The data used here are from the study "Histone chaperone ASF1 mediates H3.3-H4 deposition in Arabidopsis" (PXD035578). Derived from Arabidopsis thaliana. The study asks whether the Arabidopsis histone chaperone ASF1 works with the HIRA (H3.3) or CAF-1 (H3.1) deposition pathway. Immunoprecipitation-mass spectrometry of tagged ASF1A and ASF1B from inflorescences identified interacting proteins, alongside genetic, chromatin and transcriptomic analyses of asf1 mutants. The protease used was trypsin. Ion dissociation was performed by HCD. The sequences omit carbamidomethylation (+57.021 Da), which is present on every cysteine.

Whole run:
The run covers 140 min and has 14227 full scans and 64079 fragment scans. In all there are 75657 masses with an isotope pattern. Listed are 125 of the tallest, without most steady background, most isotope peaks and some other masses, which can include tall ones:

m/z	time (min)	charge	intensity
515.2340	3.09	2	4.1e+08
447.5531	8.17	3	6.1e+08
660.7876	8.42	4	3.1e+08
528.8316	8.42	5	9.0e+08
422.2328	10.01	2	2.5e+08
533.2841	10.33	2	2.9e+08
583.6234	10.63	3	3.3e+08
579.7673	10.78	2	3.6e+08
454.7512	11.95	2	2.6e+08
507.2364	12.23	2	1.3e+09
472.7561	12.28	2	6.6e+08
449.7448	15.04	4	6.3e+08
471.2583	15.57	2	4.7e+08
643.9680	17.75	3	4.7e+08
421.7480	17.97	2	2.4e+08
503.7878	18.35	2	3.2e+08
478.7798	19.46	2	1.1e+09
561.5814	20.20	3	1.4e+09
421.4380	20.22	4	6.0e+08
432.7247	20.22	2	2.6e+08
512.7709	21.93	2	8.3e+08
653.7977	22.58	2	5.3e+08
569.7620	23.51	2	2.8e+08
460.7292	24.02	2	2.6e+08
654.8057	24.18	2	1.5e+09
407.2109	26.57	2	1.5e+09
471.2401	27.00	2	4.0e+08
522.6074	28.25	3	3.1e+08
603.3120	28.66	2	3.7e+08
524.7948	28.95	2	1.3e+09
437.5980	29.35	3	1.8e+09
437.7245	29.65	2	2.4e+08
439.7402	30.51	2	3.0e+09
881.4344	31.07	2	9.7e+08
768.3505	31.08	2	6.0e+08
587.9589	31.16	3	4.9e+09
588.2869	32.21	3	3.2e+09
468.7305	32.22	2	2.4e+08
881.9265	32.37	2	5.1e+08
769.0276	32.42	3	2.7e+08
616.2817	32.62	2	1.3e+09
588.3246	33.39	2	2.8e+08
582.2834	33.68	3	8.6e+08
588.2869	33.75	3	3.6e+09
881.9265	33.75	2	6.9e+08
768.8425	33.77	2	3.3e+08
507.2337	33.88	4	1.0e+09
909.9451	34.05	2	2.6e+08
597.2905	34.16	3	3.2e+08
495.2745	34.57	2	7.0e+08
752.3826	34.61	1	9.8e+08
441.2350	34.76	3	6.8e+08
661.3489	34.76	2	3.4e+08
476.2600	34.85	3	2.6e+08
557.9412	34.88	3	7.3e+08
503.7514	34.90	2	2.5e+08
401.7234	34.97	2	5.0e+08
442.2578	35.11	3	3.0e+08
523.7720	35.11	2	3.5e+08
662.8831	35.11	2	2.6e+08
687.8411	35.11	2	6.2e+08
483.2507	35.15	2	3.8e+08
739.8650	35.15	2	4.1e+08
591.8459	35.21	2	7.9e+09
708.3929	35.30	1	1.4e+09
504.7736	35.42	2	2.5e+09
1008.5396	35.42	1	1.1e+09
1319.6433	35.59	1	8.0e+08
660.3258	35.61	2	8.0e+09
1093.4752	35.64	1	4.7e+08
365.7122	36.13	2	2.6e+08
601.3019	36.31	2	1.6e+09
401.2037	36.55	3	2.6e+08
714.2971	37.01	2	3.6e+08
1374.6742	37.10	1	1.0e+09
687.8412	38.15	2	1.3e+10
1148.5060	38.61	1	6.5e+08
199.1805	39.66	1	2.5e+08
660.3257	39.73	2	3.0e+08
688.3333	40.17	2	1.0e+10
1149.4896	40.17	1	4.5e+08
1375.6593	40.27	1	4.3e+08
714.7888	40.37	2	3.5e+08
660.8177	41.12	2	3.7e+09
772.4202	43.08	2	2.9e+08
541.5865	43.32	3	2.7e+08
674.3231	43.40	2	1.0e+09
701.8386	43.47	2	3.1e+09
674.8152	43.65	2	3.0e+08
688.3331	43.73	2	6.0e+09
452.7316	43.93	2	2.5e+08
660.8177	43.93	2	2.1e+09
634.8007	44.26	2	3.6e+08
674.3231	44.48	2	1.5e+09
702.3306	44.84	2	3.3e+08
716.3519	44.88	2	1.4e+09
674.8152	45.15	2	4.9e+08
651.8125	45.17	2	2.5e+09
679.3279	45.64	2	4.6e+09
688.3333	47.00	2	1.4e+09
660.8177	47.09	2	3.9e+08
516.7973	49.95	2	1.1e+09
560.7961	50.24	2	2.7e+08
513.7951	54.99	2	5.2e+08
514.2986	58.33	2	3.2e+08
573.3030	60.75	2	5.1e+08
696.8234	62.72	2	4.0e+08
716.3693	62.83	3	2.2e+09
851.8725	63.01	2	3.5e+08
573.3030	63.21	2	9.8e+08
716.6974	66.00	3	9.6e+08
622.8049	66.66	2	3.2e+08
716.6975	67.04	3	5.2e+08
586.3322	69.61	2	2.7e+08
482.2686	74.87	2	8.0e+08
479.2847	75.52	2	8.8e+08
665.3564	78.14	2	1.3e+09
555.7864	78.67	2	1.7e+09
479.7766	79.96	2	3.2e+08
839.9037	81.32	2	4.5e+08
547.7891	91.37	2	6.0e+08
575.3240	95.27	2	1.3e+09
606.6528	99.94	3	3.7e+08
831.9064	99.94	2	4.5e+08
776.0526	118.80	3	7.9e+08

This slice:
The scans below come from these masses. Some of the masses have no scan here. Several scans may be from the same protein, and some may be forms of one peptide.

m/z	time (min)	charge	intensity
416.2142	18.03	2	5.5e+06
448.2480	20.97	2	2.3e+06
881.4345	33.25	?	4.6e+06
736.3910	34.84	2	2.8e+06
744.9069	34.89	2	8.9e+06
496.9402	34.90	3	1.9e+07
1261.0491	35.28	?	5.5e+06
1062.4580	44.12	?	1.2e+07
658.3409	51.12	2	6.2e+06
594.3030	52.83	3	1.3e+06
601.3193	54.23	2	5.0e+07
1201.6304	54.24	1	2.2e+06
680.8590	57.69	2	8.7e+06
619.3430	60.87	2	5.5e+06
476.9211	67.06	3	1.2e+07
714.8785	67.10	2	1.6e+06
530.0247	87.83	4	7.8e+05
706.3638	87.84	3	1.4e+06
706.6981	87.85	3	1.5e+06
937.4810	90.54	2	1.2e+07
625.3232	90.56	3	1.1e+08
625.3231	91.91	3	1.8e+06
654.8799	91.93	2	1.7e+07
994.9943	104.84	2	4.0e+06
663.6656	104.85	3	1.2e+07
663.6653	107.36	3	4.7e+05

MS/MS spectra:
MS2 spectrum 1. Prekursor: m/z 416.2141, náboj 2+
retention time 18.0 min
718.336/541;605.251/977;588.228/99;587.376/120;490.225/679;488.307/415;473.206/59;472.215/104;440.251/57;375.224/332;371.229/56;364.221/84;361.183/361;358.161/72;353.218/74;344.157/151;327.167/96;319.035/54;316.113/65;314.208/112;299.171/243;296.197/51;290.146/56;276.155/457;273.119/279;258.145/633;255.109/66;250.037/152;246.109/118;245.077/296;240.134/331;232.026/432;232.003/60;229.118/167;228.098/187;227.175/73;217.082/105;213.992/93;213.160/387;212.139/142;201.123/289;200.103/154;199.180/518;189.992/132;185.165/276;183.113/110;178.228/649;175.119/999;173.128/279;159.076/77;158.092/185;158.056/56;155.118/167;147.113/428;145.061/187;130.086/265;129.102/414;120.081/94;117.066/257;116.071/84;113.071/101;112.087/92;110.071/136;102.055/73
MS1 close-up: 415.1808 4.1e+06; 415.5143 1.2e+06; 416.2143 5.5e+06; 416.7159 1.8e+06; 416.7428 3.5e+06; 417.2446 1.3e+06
Marked peaks:
175.12	y1
605.25	y5
490.23	y4
718.34	y6
199.18	a2
361.18	y3
273.12	y2-NH3
158.09	y1-NH3
344.16	y3-NH3
314.21	a3
472.22	y4-H2O
588.23	y5-NH3
112.09	immonium R-NH3
227.18	b2
102.06	immonium E
358.16	internal LDE
316.11	internal DEA
290.15	y2
Putative peptide: ILDEADR (high)
Protein: DEAD-box ATP-dependent RNA helicase 32 (RH32, Q9FFT9) (or a close relative)

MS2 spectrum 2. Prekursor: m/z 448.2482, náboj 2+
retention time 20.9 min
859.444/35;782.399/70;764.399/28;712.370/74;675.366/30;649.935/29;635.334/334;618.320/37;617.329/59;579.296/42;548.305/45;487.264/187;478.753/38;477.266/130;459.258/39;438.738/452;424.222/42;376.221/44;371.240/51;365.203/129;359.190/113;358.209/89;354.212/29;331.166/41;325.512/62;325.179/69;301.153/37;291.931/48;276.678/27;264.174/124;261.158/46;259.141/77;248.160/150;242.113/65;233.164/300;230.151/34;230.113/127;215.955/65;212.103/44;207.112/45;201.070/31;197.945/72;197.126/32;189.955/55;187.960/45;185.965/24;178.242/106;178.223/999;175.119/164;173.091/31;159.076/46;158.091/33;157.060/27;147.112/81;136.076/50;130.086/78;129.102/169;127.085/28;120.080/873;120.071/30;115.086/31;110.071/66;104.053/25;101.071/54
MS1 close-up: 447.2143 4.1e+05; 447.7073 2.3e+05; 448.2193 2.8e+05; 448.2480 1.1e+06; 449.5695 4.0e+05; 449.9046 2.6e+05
Marked peaks:
120.08	immonium F
635.33	y6
233.16	a2
129.10	y1-H2O
248.16	y2
477.27	y4
359.19	y3-NH3
358.21	y3-H2O
147.11	y1
130.09	y1-NH3
782.40	y7
617.33	y6-H2O
101.07	immonium Q
261.16	b2
548.31	y5
376.22	y3
459.26	y4-H2O
301.15	internal ATQ
230.15	y2-H2O
764.40	y7-H2O
Putative peptide: LFSATQTK (high)
Protein: DEAD-box ATP-dependent RNA helicase 32 (RH32, Q9FFT9)

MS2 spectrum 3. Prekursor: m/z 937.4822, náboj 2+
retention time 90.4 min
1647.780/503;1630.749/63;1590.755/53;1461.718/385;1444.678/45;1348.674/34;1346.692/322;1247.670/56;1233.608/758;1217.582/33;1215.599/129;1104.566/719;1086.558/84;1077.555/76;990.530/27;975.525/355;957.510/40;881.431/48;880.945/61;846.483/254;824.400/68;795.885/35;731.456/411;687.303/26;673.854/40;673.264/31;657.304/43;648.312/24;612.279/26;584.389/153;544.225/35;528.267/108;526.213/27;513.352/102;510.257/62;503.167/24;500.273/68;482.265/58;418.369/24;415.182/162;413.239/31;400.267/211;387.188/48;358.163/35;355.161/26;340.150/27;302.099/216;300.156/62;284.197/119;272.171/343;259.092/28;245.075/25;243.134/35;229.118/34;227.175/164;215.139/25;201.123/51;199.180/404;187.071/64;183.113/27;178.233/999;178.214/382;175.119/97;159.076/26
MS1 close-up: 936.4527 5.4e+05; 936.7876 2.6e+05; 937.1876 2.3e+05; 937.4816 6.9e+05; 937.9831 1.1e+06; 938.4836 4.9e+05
Marked peaks:
1233.61	y10
1104.57	y9
1647.78	y14
731.46	y6
199.18	a2
1461.72	y12
975.53	y8
272.17	y2
1346.69	y11
846.48	y7
302.10	internal GED
400.27	y3
227.18	b2
415.18	internal LGED
584.39	y5
1215.60	y10-H2O
284.20	b3
528.27	b5
513.35	y4
175.12	y1
1086.56	y9-H2O
500.27	a5
824.40	y14^2+
187.07	internal GE
1630.75	y14-NH3
300.16	internal LGE
510.26	b5-H2O
880.95	y15^2+
1590.76	y13
201.12	internal DL-CO
881.43	b8-H2O
673.85	y11^2+
957.51	y8-H2O
358.16	internal EDL
243.13	internal LE
795.89	y13^2+
229.12	internal DL
413.24	b4
259.09	internal EE
340.15	internal EDL-H2O
159.08	internal GE-CO
215.14	internal LE-CO
245.08	internal ED
Putative peptide: LLGEDLEEEDFALKPR (high)
Protein: DEAD-box ATP-dependent RNA helicase 32 (RH32, Q9FFT9)

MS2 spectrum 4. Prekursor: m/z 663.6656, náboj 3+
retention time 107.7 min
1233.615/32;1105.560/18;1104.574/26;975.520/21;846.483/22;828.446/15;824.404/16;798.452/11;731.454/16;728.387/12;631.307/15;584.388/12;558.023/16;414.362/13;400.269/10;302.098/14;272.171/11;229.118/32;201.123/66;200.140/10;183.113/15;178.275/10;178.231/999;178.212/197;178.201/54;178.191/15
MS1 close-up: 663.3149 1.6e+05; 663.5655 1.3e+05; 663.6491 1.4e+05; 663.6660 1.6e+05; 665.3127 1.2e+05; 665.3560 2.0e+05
Relative to scan 3, the neutral mass is about 115.03 Da heavier. Shared peaks include that scan's y3, y5, y6, y7, y8, y9, y10 and y14^2+.
Marked peaks:
201.12	a2
1233.62	y10
229.12	b2
1104.57	y9
846.48	y7
975.52	y8
824.40	y14^2+
731.45	y6
584.39	y5
272.17	y2
400.27	y3
Putative peptide: DLLGEDLEEEDFALKPR (high)
Protein: DEAD-box ATP-dependent RNA helicase 32 (RH32, Q9FFT9)

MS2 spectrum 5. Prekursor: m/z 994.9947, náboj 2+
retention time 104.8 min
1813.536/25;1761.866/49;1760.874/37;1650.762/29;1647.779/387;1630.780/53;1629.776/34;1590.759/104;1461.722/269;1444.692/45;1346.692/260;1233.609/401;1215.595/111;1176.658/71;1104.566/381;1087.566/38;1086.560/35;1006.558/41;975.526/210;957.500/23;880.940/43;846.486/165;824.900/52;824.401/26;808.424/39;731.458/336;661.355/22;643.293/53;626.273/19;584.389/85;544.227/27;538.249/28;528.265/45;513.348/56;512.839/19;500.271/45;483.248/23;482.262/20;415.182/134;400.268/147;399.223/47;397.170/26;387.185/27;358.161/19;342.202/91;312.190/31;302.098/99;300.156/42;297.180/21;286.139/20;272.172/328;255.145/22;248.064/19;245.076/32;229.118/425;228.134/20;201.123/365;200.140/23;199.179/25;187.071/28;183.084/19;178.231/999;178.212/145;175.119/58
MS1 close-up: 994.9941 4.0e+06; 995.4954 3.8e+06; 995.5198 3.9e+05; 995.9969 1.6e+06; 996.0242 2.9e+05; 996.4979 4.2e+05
The same neutral mass as scan 4, at another charge, but 3 min earlier. Recurring here: that scan's y3, y5, y6, y7, y8, y9, y10 and y14^2+.
Marked peaks:
229.12	b2
1233.61	y10
1647.78	y14
1104.57	y9
201.12	a2
731.46	y6
272.17	y2
1461.72	y12
1346.69	y11
975.53	y8
846.49	y7
400.27	y3
415.18	internal LGED
1215.60	y10-H2O
1590.76	y13
302.10	internal GED
342.20	b3
584.39	y5
175.12	y1
513.35	y4
643.29	b6
1630.78	y14-H2O iso1
1761.87	y15 iso1
399.22	b4
500.27	a5
1444.69	y12-NH3
528.27	b5
880.94	y15^2+
300.16	internal LGE
1087.57	y9-H2O iso1
1760.87	y15
1086.56	y9-H2O
1629.78	y14-H2O
245.08	internal ED
187.07	internal GE
824.40	y14^2+
255.15	y2-NH3
358.16	internal EDL
Putative peptide: DLLGEDLEEEDFALKPR (high)
Protein: DEAD-box ATP-dependent RNA helicase 32 (RH32, Q9FFT9)

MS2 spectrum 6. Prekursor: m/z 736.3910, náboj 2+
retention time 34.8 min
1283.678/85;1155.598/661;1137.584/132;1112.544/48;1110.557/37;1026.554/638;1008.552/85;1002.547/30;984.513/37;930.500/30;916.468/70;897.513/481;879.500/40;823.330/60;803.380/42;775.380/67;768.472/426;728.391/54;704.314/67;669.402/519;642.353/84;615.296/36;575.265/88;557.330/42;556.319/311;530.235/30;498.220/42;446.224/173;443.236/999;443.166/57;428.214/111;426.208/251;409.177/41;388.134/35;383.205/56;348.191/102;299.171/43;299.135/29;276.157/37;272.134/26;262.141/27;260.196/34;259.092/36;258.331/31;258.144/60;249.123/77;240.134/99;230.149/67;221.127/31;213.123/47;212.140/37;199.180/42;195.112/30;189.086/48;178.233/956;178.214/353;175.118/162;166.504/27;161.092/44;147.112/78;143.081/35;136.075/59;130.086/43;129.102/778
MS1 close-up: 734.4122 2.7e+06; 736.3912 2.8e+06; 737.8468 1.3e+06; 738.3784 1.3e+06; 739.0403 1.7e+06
Marked peaks:
443.24	y4
1155.60	y10
1026.55	y9
669.40	y6
897.51	y8
768.47	y7
556.32	y5
426.21	y4-NH3
446.22	b4
175.12	y1
1137.58	y10-H2O
428.21	b4-H2O
240.13	internal KE-H2O
575.27	b5
1008.55	y9-H2O
642.35	y11^2+
916.47	b8
230.15	internal TK
775.38	a7
704.31	b6
258.14	internal KE
189.09	b2
161.09	a2
299.17	b3-H2O
803.38	b7
879.50	y8-H2O
212.14	internal TK-H2O
259.09	internal EE
388.13	internal EEE
272.13	y2-NH3
Putative peptide: STKEEEVLIPGNR (high)
Protein: DEAD-box ATP-dependent RNA helicase 32 (RH32, Q9FFT9)

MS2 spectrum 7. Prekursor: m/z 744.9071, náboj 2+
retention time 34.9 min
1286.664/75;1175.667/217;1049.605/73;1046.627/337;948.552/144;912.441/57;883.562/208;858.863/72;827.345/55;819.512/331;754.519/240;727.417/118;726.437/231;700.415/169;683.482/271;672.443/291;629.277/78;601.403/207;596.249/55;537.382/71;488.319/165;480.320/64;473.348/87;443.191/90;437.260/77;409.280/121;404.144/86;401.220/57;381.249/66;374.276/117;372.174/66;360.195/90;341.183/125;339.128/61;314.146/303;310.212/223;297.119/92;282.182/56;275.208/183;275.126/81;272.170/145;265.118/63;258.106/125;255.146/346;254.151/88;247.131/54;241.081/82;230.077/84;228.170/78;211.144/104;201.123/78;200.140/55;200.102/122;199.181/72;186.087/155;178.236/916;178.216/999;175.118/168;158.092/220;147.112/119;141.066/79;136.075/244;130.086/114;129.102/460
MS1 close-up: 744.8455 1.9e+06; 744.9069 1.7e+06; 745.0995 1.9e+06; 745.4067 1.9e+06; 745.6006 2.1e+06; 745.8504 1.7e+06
Marked peaks:
129.10	y1-H2O
1046.63	y9
314.15	b3
683.48	y6
136.08	immonium Y
754.52	y7
310.21	internal PLV
158.09	a2
1175.67	y10
883.56	y8
275.21	y2
186.09	b2
409.28	internal PLVV
147.11	y1
374.28	y3
130.09	y1-NH3
297.12	b3-NH3
443.19	b4
473.35	y4
381.25	internal APLV
282.18	internal APL
Putative peptide: NAQEYEAPLVVKK (high)
Protein: DEAD-box ATP-dependent RNA helicase 32 (RH32, Q9FFT9)

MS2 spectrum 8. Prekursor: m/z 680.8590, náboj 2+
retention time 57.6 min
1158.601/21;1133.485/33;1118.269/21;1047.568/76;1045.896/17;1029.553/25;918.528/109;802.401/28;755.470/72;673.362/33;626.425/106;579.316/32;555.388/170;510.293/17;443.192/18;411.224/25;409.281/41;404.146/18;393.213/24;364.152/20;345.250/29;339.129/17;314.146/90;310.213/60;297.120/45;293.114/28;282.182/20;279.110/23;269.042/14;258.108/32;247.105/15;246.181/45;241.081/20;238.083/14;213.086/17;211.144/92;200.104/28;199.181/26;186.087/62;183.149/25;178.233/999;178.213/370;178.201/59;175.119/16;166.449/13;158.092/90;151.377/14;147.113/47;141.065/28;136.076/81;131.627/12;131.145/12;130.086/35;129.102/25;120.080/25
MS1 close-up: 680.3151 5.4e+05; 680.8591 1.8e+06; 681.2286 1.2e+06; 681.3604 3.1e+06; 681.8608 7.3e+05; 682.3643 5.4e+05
Relative to scan 7, the neutral mass is about 128.10 Da lighter. Recurring here: that scan's b2, b3, b4 and y1. Moved by the same mass: that scan's y3 to 246.18 (y2 here), y4 to 345.25 (y3 here), y6 to 555.39 (y5 here), y7 to 626.43 (y6 here), y8 to 755.47 (y7 here).
Marked peaks:
555.39	y5
918.53	y8
626.43	y6
158.09	a2
314.15	b3
136.08	immonium Y
1047.57	y9
755.47	y7
186.09	b2
310.21	internal PLV
147.11	y1
246.18	y2
297.12	b3-NH3
409.28	internal PLVV
130.09	y1-NH3
579.32	y10-H2O^2+
345.25	y3
1029.55	y9-H2O
129.10	y1-H2O
411.22	internal EAPL
1158.60	y10-NH3
282.18	internal APL
364.15	internal YEA
443.19	b4
Putative peptide: NAQEYEAPLVVK (high)
Protein: DEAD-box ATP-dependent RNA helicase 32 (RH32, Q9FFT9)

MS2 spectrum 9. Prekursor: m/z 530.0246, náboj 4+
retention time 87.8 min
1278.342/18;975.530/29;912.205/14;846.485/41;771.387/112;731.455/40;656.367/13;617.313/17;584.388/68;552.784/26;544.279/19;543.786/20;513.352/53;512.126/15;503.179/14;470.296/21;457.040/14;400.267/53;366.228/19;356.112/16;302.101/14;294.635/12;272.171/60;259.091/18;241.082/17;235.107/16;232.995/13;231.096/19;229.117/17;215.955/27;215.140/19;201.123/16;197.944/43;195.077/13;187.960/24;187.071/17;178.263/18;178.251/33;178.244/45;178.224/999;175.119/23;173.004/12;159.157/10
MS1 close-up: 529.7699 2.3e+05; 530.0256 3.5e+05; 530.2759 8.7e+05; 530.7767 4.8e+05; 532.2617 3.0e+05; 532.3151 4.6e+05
Against scan 4, the neutral mass is about 128.09 Da heavier. The peaks in common include that scan's y2, y3, y5, y6, y7 and y8.
Marked peaks:
771.39	b7
584.39	y5
272.17	y2
513.35	y4
400.27	y3
846.49	y7
731.46	y6
975.53	y8
552.78	y9^2+
175.12	y1
470.30	b4
543.79	y9-H2O^2+
544.28	y9-NH3^2+
366.23	y6^2+
617.31	y10^2+
302.10	internal GED
656.37	b6
Putative peptide: KDLLGEDLEEEDFALKPR (high)
Protein: DEAD-box ATP-dependent RNA helicase 32 (RH32, Q9FFT9)

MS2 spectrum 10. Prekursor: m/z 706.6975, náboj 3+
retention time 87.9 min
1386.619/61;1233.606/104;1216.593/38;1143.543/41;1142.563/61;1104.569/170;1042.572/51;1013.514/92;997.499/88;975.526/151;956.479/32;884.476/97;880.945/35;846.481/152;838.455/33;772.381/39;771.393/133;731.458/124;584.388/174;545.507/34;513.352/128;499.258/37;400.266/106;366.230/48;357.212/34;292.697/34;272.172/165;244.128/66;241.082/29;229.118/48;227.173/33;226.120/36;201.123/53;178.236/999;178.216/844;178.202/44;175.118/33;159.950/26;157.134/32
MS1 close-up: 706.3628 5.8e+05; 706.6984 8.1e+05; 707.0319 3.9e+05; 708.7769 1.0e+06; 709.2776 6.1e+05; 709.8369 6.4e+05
Marked peaks:
584.39	y5
1104.57	y9
272.17	y2
846.48	y7
975.53	y8
771.39	b7
513.35	y4
731.46	y6
400.27	y3
1233.61	y10
884.48	b8
1013.51	b9
244.13	b2
1142.56	b10
1386.62	b12
201.12	internal DL-CO
366.23	y6^2+
229.12	internal DL
1216.59	y10-NH3
226.12	b2-H2O
880.95	y15^2+
292.70	y5^2+
357.21	b3
227.17	internal LL
175.12	y1
Putative peptide: KDLLGEDLEEEDFALKPR via the M+1 peak (high)
Protein: DEAD-box ATP-dependent RNA helicase 32 (RH32, Q9FFT9)

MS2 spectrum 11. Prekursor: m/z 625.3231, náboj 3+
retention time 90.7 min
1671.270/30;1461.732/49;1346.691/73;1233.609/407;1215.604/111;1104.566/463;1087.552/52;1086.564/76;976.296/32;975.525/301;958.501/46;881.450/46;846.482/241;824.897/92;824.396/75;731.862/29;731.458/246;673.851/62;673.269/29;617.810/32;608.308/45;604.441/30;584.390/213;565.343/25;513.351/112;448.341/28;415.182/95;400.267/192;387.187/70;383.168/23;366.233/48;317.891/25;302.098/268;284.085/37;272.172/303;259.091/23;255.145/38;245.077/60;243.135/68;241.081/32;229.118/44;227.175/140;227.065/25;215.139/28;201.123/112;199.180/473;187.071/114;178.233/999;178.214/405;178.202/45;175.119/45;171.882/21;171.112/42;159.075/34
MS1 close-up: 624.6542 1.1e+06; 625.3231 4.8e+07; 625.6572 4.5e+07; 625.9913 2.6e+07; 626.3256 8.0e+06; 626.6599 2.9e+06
Same neutral mass as scan 3, at another charge and at about the same time. The peaks in common include scan 3's y7, y8, y9, y10, y11, y11^2+, y12 and y14^2+.
Marked peaks:
199.18	a2
1104.57	y9
1233.61	y10
272.17	y2
975.53	y8
302.10	internal GED
731.46	y6
846.48	y7
584.39	y5
400.27	y3
227.18	b2
187.07	internal GE
201.12	internal DL-CO
513.35	y4
1215.60	y10-H2O
415.18	internal LGED
824.90	y14^2+ iso1
1086.56	y9-H2O
824.40	y14^2+
1346.69	y11
243.14	internal LE
673.85	y11^2+
245.08	internal ED
1461.73	y12
366.23	y6^2+
958.50	y8-NH3
608.31	y10-H2O^2+
175.12	y1
229.12	internal DL
171.11	internal LG
255.15	y2-NH3
284.09	internal GED-H2O
159.08	internal GE-CO
241.08	internal EE-H2O
215.14	internal LE-CO
227.07	internal ED-H2O
259.09	internal EE
Putative peptide: LLGEDLEEEDFALKPR (high)
Protein: DEAD-box ATP-dependent RNA helicase 32 (RH32, Q9FFT9)

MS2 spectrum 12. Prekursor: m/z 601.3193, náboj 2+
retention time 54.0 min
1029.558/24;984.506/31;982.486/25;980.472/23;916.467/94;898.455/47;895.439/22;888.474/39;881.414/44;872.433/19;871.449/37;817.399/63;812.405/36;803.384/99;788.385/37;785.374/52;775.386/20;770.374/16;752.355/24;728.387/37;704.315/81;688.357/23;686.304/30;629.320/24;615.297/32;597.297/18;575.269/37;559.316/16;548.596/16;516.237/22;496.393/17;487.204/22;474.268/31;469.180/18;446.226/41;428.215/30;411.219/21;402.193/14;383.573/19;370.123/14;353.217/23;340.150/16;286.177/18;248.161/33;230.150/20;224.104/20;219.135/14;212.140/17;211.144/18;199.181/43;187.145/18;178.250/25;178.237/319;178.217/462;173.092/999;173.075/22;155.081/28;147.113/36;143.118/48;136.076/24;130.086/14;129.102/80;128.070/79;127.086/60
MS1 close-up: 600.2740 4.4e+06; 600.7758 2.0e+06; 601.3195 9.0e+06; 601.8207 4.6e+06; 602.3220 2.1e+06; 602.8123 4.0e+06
Compared with scan 6, this peptide measures about 270.14 Da lighter. The peaks in common include scan 6's b4, b5, b6, b7 and b8. Moved by the same mass: scan 6's y4 to 173.09 (y2 here), y5 to 286.18 (y3 here).
Marked peaks:
173.09	y2
803.38	b7
916.47	b8
704.32	b6
785.37	b7-H2O
898.46	b8-H2O
446.23	b4
888.47	a8
575.27	b5
686.30	b6-H2O
428.22	b4-H2O
155.08	y2-H2O
1029.56	b9
487.20	internal EEEV
775.39	a7
230.15	internal TK
211.14	internal IP
286.18	y3
212.14	internal TK-H2O
402.19	b7^2+
Putative peptide: STKEEEVLIPG (high)
Protein: DEAD-box ATP-dependent RNA helicase 32 (RH32, Q9FFT9)

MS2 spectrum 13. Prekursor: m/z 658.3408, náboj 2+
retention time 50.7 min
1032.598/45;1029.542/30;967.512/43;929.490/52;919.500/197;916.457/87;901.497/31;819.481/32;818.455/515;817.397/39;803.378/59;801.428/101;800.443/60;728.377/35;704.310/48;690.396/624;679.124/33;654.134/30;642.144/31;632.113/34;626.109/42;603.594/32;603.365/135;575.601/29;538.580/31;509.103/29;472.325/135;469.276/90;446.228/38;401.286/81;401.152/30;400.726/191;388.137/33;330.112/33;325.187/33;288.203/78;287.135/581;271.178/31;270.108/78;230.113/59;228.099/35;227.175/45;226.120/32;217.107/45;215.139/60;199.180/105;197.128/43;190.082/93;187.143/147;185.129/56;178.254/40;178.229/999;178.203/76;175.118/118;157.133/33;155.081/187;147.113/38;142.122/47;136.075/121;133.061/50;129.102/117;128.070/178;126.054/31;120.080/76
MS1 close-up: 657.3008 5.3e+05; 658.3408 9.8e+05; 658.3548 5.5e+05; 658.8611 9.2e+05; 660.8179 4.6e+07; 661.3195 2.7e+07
Compared with scan 12, the neutral mass is about 114.04 Da heavier. Recurring here: that scan's b4, b6, b7, b8 and b9. Moved by the same mass: that scan's y2 to 287.14 (y3 here).
Marked peaks:
287.14	y3
190.08	y2
916.46	b8
270.11	y3-NH3
803.38	b7
133.06	y1
704.31	b6
446.23	b4
1029.54	b9
Putative peptide: STKEEEVLIPGN (high)
Protein: DEAD-box ATP-dependent RNA helicase 32 (RH32, Q9FFT9)

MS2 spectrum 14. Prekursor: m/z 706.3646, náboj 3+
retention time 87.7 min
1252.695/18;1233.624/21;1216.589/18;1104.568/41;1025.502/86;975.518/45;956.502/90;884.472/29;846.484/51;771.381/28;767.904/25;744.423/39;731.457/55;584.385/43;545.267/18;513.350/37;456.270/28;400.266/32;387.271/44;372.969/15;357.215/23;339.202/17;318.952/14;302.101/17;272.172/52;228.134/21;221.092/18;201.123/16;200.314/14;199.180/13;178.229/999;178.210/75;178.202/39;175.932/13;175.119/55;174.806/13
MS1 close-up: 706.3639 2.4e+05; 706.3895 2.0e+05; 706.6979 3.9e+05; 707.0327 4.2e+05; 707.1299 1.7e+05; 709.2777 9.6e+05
The same neutral mass as scan 9, at another charge and at about the same time. Recurring here: scan 9's y1, y2, y3, y4, y5, y6, y7 and y8.
Marked peaks:
731.46	y6
175.12	y1
272.17	y2
846.48	y7
975.52	y8
584.39	y5
1104.57	y9
513.35	y4
400.27	y3
884.47	b8
771.38	b7
357.22	b3
1233.62	y10
1216.59	y10-NH3
339.20	b3-H2O
302.10	internal GED
Putative peptide: KDLLGEDLEEEDFALKPR (high)
Protein: DEAD-box ATP-dependent RNA helicase 32 (RH32, Q9FFT9)

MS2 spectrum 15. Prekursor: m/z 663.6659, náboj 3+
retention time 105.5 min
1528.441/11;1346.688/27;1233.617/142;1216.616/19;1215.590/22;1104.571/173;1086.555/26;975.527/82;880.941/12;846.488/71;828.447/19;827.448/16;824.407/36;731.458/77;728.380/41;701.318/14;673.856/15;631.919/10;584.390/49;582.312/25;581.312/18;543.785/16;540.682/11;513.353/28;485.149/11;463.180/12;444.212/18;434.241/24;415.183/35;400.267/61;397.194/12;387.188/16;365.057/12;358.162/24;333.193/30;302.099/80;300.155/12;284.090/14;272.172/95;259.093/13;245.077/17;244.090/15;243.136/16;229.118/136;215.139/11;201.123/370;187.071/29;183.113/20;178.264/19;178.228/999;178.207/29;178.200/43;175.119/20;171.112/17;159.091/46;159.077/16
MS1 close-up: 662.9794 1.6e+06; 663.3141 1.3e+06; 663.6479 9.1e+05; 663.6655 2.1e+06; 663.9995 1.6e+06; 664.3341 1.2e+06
Same precursor as scan 4, but 2 min earlier. The peaks in common include scan 4's y3, y5, y6, y7, y8, y9, y10 and y14^2+.
Marked peaks:
201.12	a2
1104.57	y9
1233.62	y10
229.12	b2
272.17	y2
975.53	y8
302.10	internal GED
731.46	y6
846.49	y7
400.27	y3
584.39	y5
824.41	y14^2+
415.18	internal LGED
187.07	internal GE
513.35	y4
1346.69	y11
1086.56	y9-H2O
358.16	internal EDL
1215.59	y10-H2O
175.12	y1
245.08	internal ED
171.11	internal LG
243.14	internal LE
543.79	y9-H2O^2+
159.08	internal GE-CO
673.86	y11^2+
284.09	internal GED-H2O
259.09	internal EE
880.94	y15^2+
300.16	internal LGE
215.14	internal LE-CO
Putative peptide: DLLGEDLEEEDFALKPR (high)
Protein: DEAD-box ATP-dependent RNA helicase 32 (RH32, Q9FFT9)
Likely interfering peptide: GKEEAWTDDQVFFTWK/3 at m/z 662.98, with y2 333.19, y3 434.24, b4 444.21, y4 581.31, y5 728.38, y6 827.45

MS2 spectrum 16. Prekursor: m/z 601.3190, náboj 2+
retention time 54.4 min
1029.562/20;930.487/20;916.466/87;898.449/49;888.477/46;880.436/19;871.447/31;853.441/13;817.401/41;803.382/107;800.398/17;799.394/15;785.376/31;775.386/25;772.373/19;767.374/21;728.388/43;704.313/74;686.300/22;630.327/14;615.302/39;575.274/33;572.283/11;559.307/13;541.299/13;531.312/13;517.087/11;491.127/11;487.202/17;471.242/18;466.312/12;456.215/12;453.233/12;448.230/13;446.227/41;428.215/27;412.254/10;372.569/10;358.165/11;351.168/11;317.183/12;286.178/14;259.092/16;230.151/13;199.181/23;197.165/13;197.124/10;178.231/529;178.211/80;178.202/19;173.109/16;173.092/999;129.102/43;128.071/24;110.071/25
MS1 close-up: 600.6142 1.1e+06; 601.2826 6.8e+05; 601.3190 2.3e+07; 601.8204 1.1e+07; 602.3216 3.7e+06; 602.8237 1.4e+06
The same precursor as scan 12 and at about the same time. Recurring here: scan 12's b4, b5, b6, b7, b8, y2 and y3.
Marked peaks:
173.09	y2
803.38	b7
916.47	b8
704.31	b6
898.45	b8-H2O
888.48	a8
446.23	b4
575.27	b5
785.38	b7-H2O
428.22	b4-H2O
775.39	a7
686.30	b6-H2O
487.20	internal EEEV
259.09	internal EE
286.18	y3
230.15	internal TK
317.18	b3
358.17	internal EEV
Putative peptide: STKEEEVLIPG (high)
Protein: DEAD-box ATP-dependent RNA helicase 32 (RH32, Q9FFT9)

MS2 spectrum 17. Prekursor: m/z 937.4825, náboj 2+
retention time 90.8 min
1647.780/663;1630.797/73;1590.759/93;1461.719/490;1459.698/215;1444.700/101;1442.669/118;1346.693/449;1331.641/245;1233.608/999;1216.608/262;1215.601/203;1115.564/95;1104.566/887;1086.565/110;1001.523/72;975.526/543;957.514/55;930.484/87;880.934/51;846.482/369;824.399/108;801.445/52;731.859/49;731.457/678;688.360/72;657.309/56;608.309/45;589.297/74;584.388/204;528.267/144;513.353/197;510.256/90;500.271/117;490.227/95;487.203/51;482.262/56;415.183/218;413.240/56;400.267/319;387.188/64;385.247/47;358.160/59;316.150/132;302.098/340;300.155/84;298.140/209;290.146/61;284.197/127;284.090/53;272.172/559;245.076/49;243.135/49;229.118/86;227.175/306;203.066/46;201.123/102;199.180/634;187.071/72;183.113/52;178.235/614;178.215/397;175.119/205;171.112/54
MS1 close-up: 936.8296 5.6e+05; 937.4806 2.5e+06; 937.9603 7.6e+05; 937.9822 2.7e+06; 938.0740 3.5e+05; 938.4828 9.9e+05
The same precursor as scan 3 and at about the same time. The peaks in common include that scan's y9, y10, y11, y12, y13, y14, y14^2+ and y15^2+.
Marked peaks:
1233.61	y10
1104.57	y9
731.46	y6
1647.78	y14
199.18	a2
272.17	y2
975.53	y8
1461.72	y12
1346.69	y11
846.48	y7
302.10	internal GED
400.27	y3
227.18	b2
1216.61	y10-H2O iso1
415.18	internal LGED
175.12	y1
584.39	y5
1215.60	y10-H2O
513.35	y4
528.27	b5
284.20	b3
500.27	a5
1086.57	y9-H2O
824.40	y14^2+
201.12	internal DL-CO
1444.70	y12-NH3
1590.76	y13
510.26	b5-H2O
229.12	internal DL
300.16	internal LGE
187.07	internal GE
358.16	internal EDL
413.24	b4
957.51	y8-H2O
171.11	internal LG
284.09	internal GED-H2O
487.20	internal EDLE
880.93	y15^2+
243.14	internal LE
245.08	internal ED
385.25	a4
608.31	y10-H2O^2+
Putative peptide: LLGEDLEEEDFALKPR (high)
Protein: DEAD-box ATP-dependent RNA helicase 32 (RH32, Q9FFT9)

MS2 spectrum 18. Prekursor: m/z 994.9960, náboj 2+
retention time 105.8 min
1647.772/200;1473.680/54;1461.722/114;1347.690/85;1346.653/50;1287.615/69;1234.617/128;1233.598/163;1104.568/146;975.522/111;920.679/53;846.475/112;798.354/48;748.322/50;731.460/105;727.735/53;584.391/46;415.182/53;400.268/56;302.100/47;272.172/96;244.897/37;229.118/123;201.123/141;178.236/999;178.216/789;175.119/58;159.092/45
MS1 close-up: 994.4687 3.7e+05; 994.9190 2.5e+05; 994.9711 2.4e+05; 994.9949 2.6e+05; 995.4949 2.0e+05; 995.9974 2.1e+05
Same neutral mass as scan 15, in a different charge state and at about the same time. The peaks in common include that scan's y2, y3, y5, y6, y7, y8, y9 and y10.
Marked peaks:
1647.77	y14
1233.60	y10
1104.57	y9
201.12	a2
229.12	b2
1461.72	y12
846.48	y7
975.52	y8
731.46	y6
272.17	y2
175.12	y1
400.27	y3
415.18	internal LGED
302.10	internal GED
584.39	y5
Putative peptide: DLLGEDLEEEDFALKPR (high)
Protein: DEAD-box ATP-dependent RNA helicase 32 (RH32, Q9FFT9)

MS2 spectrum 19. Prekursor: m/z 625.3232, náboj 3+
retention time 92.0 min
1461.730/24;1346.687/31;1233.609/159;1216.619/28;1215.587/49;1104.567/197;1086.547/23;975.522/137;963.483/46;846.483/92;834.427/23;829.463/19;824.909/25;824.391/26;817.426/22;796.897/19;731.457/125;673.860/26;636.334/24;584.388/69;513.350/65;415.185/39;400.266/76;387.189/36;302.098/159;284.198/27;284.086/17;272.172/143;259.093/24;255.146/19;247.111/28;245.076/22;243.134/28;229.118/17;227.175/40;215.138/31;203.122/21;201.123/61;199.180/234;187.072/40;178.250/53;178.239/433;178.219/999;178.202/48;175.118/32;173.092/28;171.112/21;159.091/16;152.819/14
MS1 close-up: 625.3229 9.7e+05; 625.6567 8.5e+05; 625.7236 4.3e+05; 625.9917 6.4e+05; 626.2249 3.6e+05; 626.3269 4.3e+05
The same precursor as scan 11. The peaks in common include that scan's y6, y7, y8, y9, y10, y11, y12 and y14^2+.
Marked peaks:
199.18	a2
1104.57	y9
302.10	internal GED
1233.61	y10
272.17	y2
975.52	y8
731.46	y6
846.48	y7
400.27	y3
584.39	y5
513.35	y4
201.12	internal DL-CO
1215.59	y10-H2O
227.18	b2
187.07	internal GE
415.19	internal LGED
175.12	y1
1346.69	y11
215.14	internal LE-CO
243.13	internal LE
284.20	b3
824.39	y14^2+
1461.73	y12
259.09	internal EE
1086.55	y9-H2O
245.08	internal ED
171.11	internal LG
829.46	y7-NH3
255.15	y2-NH3
284.09	internal GED-H2O
229.12	internal DL
Putative peptide: LLGEDLEEEDFALKPR (high)
Protein: DEAD-box ATP-dependent RNA helicase 32 (RH32, Q9FFT9)

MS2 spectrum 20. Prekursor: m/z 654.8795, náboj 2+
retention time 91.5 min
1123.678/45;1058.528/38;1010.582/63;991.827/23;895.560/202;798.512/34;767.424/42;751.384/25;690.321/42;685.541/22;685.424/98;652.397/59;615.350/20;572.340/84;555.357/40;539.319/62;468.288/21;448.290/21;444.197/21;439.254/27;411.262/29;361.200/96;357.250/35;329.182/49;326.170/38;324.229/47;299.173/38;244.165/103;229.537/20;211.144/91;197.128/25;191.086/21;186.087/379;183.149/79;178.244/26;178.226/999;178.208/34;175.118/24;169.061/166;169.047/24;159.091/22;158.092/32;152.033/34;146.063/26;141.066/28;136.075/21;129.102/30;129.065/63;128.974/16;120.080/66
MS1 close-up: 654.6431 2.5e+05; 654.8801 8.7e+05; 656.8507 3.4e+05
Marked peaks:
186.09	b2
895.56	y8
169.06	b2-NH3
244.17	y2
685.42	y6
572.34	y5
1010.58	y9
539.32	internal PIISQ
329.18	internal ISQ
324.23	internal PII
1123.68	y10
326.17	internal LDP
299.17	b3
357.25	y3
798.51	y7
158.09	a2
129.10	y1-H2O
411.26	internal PIIS
439.25	internal LDPI
468.29	y4-NH3
448.29	y8^2+
Putative peptide: GQLDPIISQLPK (high)
Protein: DEAD-box ATP-dependent RNA helicase 32 (RH32, Q9FFT9)

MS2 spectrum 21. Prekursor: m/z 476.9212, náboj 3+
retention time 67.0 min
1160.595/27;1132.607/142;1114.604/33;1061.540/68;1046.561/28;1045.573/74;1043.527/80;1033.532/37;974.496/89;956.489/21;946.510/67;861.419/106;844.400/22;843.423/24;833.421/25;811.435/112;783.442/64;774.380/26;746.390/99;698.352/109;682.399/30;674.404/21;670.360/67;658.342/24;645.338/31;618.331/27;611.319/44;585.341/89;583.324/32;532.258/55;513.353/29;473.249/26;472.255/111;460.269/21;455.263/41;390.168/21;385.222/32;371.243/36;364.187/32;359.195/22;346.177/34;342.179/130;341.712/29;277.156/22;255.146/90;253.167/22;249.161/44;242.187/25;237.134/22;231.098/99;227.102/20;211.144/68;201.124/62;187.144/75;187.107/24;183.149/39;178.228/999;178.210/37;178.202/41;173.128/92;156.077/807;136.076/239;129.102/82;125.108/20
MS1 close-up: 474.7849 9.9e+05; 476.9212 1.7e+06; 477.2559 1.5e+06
Marked peaks:
156.08	y1
136.08	immonium Y
342.18	y3
811.44	b7
472.26	internal SLRD
173.13	a2
255.15	y2
585.34	b5
974.50	b8
946.51	a8
783.44	a7
201.12	b2
455.26	y4
346.18	internal YIS-H2O
385.22	internal LRD
364.19	internal YIS
682.40	b6
618.33	y5
658.34	y11^2+
237.13	y2-H2O
956.49	b8-H2O
390.17	internal PEY
Putative peptide: LSLRDPEYISVH (high)
Protein: DEAD-box ATP-dependent RNA helicase 32 (RH32, Q9FFT9)

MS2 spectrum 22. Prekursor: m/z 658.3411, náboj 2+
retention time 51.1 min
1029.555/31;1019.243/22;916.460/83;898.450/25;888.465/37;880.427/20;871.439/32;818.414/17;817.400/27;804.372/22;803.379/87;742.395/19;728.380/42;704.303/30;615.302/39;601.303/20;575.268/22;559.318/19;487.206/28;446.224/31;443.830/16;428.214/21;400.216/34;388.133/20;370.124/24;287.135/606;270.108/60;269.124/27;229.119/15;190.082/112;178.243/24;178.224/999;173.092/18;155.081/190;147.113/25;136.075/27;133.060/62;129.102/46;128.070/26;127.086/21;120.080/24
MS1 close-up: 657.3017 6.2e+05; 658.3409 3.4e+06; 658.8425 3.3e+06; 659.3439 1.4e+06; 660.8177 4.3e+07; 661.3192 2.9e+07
The same precursor as scan 13 and at about the same time. The peaks in common include scan 13's b4, b6, b7, b8, b9, y1, y2 and y3.
Marked peaks:
287.14	y3
190.08	y2
803.38	b7
916.46	b8
133.06	y1
270.11	y3-NH3
888.47	a8
400.22	y4
1029.56	b9
446.22	b4
704.30	b6
487.21	internal EEEV
269.12	y3-H2O
898.45	b8-H2O
370.12	internal EEE-H2O
575.27	b5
428.21	b4-H2O
388.13	internal EEE
Putative peptide: STKEEEVLIPGN (high)
Protein: DEAD-box ATP-dependent RNA helicase 32 (RH32, Q9FFT9)

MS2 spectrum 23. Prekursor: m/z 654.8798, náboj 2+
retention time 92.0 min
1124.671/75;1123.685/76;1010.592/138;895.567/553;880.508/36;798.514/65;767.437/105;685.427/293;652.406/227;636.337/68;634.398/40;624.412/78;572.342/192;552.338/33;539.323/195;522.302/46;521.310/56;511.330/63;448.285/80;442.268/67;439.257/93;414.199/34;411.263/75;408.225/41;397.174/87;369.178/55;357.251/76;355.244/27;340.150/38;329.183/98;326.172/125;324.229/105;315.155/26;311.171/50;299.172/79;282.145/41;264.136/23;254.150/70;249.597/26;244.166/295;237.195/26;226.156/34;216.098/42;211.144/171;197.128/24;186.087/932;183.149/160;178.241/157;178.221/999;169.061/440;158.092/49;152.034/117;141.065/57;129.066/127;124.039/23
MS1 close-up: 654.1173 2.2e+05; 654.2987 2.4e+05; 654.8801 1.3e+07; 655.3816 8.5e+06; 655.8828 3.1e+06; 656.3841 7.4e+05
The same precursor as scan 20 and at about the same time. Recurring here: that scan's y3, y5, y6, y7, y8, y8^2+, y9 and y10.
Marked peaks:
186.09	b2
895.57	y8
169.06	b2-NH3
244.17	y2
685.43	y6
652.41	internal PIISQL
539.32	internal PIISQ
572.34	y5
211.14	internal PI
183.15	internal PI-CO
1010.59	y9
326.17	internal LDP
324.23	internal PII
329.18	internal ISQ
439.26	internal LDPI
397.17	b4-NH3
448.29	y8^2+
299.17	b3
357.25	y3
1123.69	y10
411.26	internal PIIS
442.27	internal IISQ
798.51	y7
311.17	internal ISQ-H2O
158.09	a2
216.10	internal SQ
282.15	b3-NH3
226.16	y2-H2O
414.20	b4
Putative peptide: GQLDPIISQLPK (high)
Protein: DEAD-box ATP-dependent RNA helicase 32 (RH32, Q9FFT9)

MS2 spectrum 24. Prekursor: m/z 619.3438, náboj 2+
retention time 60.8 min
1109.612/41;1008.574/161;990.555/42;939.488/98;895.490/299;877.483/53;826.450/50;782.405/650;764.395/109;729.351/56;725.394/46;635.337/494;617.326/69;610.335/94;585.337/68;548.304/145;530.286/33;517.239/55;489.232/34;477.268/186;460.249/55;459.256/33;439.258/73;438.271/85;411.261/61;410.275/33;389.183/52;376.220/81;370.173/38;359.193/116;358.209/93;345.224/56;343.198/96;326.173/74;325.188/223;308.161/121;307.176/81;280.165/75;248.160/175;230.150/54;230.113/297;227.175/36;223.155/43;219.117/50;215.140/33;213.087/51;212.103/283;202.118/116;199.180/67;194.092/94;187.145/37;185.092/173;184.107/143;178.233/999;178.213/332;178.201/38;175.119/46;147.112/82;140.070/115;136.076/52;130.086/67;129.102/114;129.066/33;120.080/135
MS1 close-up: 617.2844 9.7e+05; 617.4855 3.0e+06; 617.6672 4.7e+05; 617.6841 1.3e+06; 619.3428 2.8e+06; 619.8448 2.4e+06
Against scan 2, the neutral mass is about 342.19 Da heavier. The peaks in common include that scan's y1, y2, y3, y4, y5, y6 and y7.
Marked peaks:
782.41	y7
635.34	y6
895.49	y8
230.11	b2
212.10	b2-H2O
325.19	b3-H2O
477.27	y4
248.16	y2
1008.57	y9
548.30	y5
120.08	immonium F
359.19	y3-NH3
202.12	a2
129.10	y1-H2O
764.40	y7-H2O
343.20	b3
610.34	p-H2O^2+
358.21	y3-H2O
438.27	b4-H2O
147.11	y1
376.22	y3
326.17	b3-NH3
439.26	b4-NH3
617.33	y6-H2O
585.34	b5-H2O
199.18	internal LL-CO
130.09	y1-NH3
230.15	y2-H2O
877.48	y8-H2O
213.09	b2-NH3
990.56	y9-H2O
1109.61	y10
187.15	internal TL-CO
227.18	internal LL
459.26	y4-H2O
215.14	internal TL
Putative peptide: QTLLFSATQTK (high)
Protein: DEAD-box ATP-dependent RNA helicase 32 (RH32, Q9FFT9)

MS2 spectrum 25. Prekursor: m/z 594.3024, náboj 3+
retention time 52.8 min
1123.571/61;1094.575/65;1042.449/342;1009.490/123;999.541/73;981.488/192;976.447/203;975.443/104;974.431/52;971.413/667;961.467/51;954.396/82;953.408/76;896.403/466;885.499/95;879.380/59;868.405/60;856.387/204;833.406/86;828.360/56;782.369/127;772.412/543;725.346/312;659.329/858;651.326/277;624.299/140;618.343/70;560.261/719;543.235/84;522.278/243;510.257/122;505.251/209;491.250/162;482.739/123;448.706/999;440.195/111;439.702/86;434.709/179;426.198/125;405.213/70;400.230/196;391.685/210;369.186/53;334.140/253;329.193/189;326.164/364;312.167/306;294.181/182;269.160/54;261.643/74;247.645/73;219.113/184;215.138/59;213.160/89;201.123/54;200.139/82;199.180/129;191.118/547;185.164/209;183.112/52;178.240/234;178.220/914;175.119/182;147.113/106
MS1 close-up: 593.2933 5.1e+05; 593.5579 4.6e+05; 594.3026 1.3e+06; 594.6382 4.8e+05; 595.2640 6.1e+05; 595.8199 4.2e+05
Marked peaks:
448.71	b7^2+
659.33	y6
560.26	y5
772.41	y7
896.40	b7
326.16	b5^2+
312.17	y3-NH3
651.33	b5
522.28	b4
391.69	b6^2+
185.16	internal LV-CO
505.25	b8^2+
400.23	y4
981.49	a8
329.19	y3
175.12	y1
1009.49	b8
440.20	b7-NH3^2+
885.50	y8
213.16	internal LV
439.70	b7-H2O^2+
543.24	y5-NH3
261.64	b4^2+
999.54	y9
868.41	a7
879.38	b7-NH3
Putative peptide: ERVHEMNILVCAPGR (high)
Protein: DEAD-box ATP-dependent RNA helicase 32 (RH32, Q9FFT9)
Likely interfering peptide: FADMTNSEFK/2 at m/z 595.26, with y1 147.11, b2 219.11, y2 294.18, b3 334.14, y4 510.26, y5 624.30, y6 725.35, y7 856.39, y8 971.41, y9 1042.45

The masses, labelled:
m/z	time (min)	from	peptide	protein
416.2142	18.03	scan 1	ILDEADR	RH32 (or a close relative)
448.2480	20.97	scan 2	LFSATQTK	RH32
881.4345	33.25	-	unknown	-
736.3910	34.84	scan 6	STKEEEVLIPGNR	RH32
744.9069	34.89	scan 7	NAQEYEAPLVVKK	RH32
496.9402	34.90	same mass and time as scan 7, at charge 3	NAQEYEAPLVVKK	RH32
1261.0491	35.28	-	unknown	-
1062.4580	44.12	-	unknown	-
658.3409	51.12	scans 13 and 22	STKEEEVLIPGN	RH32
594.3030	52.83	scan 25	ERVHEMNILVCAPGR	RH32
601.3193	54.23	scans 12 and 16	STKEEEVLIPG	RH32
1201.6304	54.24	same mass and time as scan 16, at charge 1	STKEEEVLIPG	RH32
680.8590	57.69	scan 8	NAQEYEAPLVVK	RH32
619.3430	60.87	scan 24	QTLLFSATQTK	RH32
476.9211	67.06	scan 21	LSLRDPEYISVH	RH32
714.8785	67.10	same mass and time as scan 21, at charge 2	LSLRDPEYISVH	RH32
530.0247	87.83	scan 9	KDLLGEDLEEEDFALKPR	RH32
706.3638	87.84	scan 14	KDLLGEDLEEEDFALKPR	RH32
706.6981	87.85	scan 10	KDLLGEDLEEEDFALKPR via the M+1 peak	RH32
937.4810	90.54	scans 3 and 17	LLGEDLEEEDFALKPR	RH32
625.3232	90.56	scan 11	LLGEDLEEEDFALKPR	RH32
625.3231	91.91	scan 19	LLGEDLEEEDFALKPR	RH32
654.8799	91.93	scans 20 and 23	GQLDPIISQLPK	RH32
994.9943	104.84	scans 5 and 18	DLLGEDLEEEDFALKPR	RH32
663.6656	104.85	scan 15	DLLGEDLEEEDFALKPR	RH32
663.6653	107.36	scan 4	DLLGEDLEEEDFALKPR	RH32

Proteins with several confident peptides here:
- Scans 1, 2, 3, 4, 5, 6, 7, 8, 9, 10, 11, 12, 13, 14, 15, 16, 17, 18, 19, 20, 21, 22, 23, 24 and 25: 14 peptides of DEAD-box ATP-dependent RNA helicase 32 (RH32, Q9FFT9). These scans cover residues 189-203, 223-229, 237-248, 251-261, 269-280, 536-565 and 574-586 of its 739 residues. 1 of the peptides could also come from a close relative.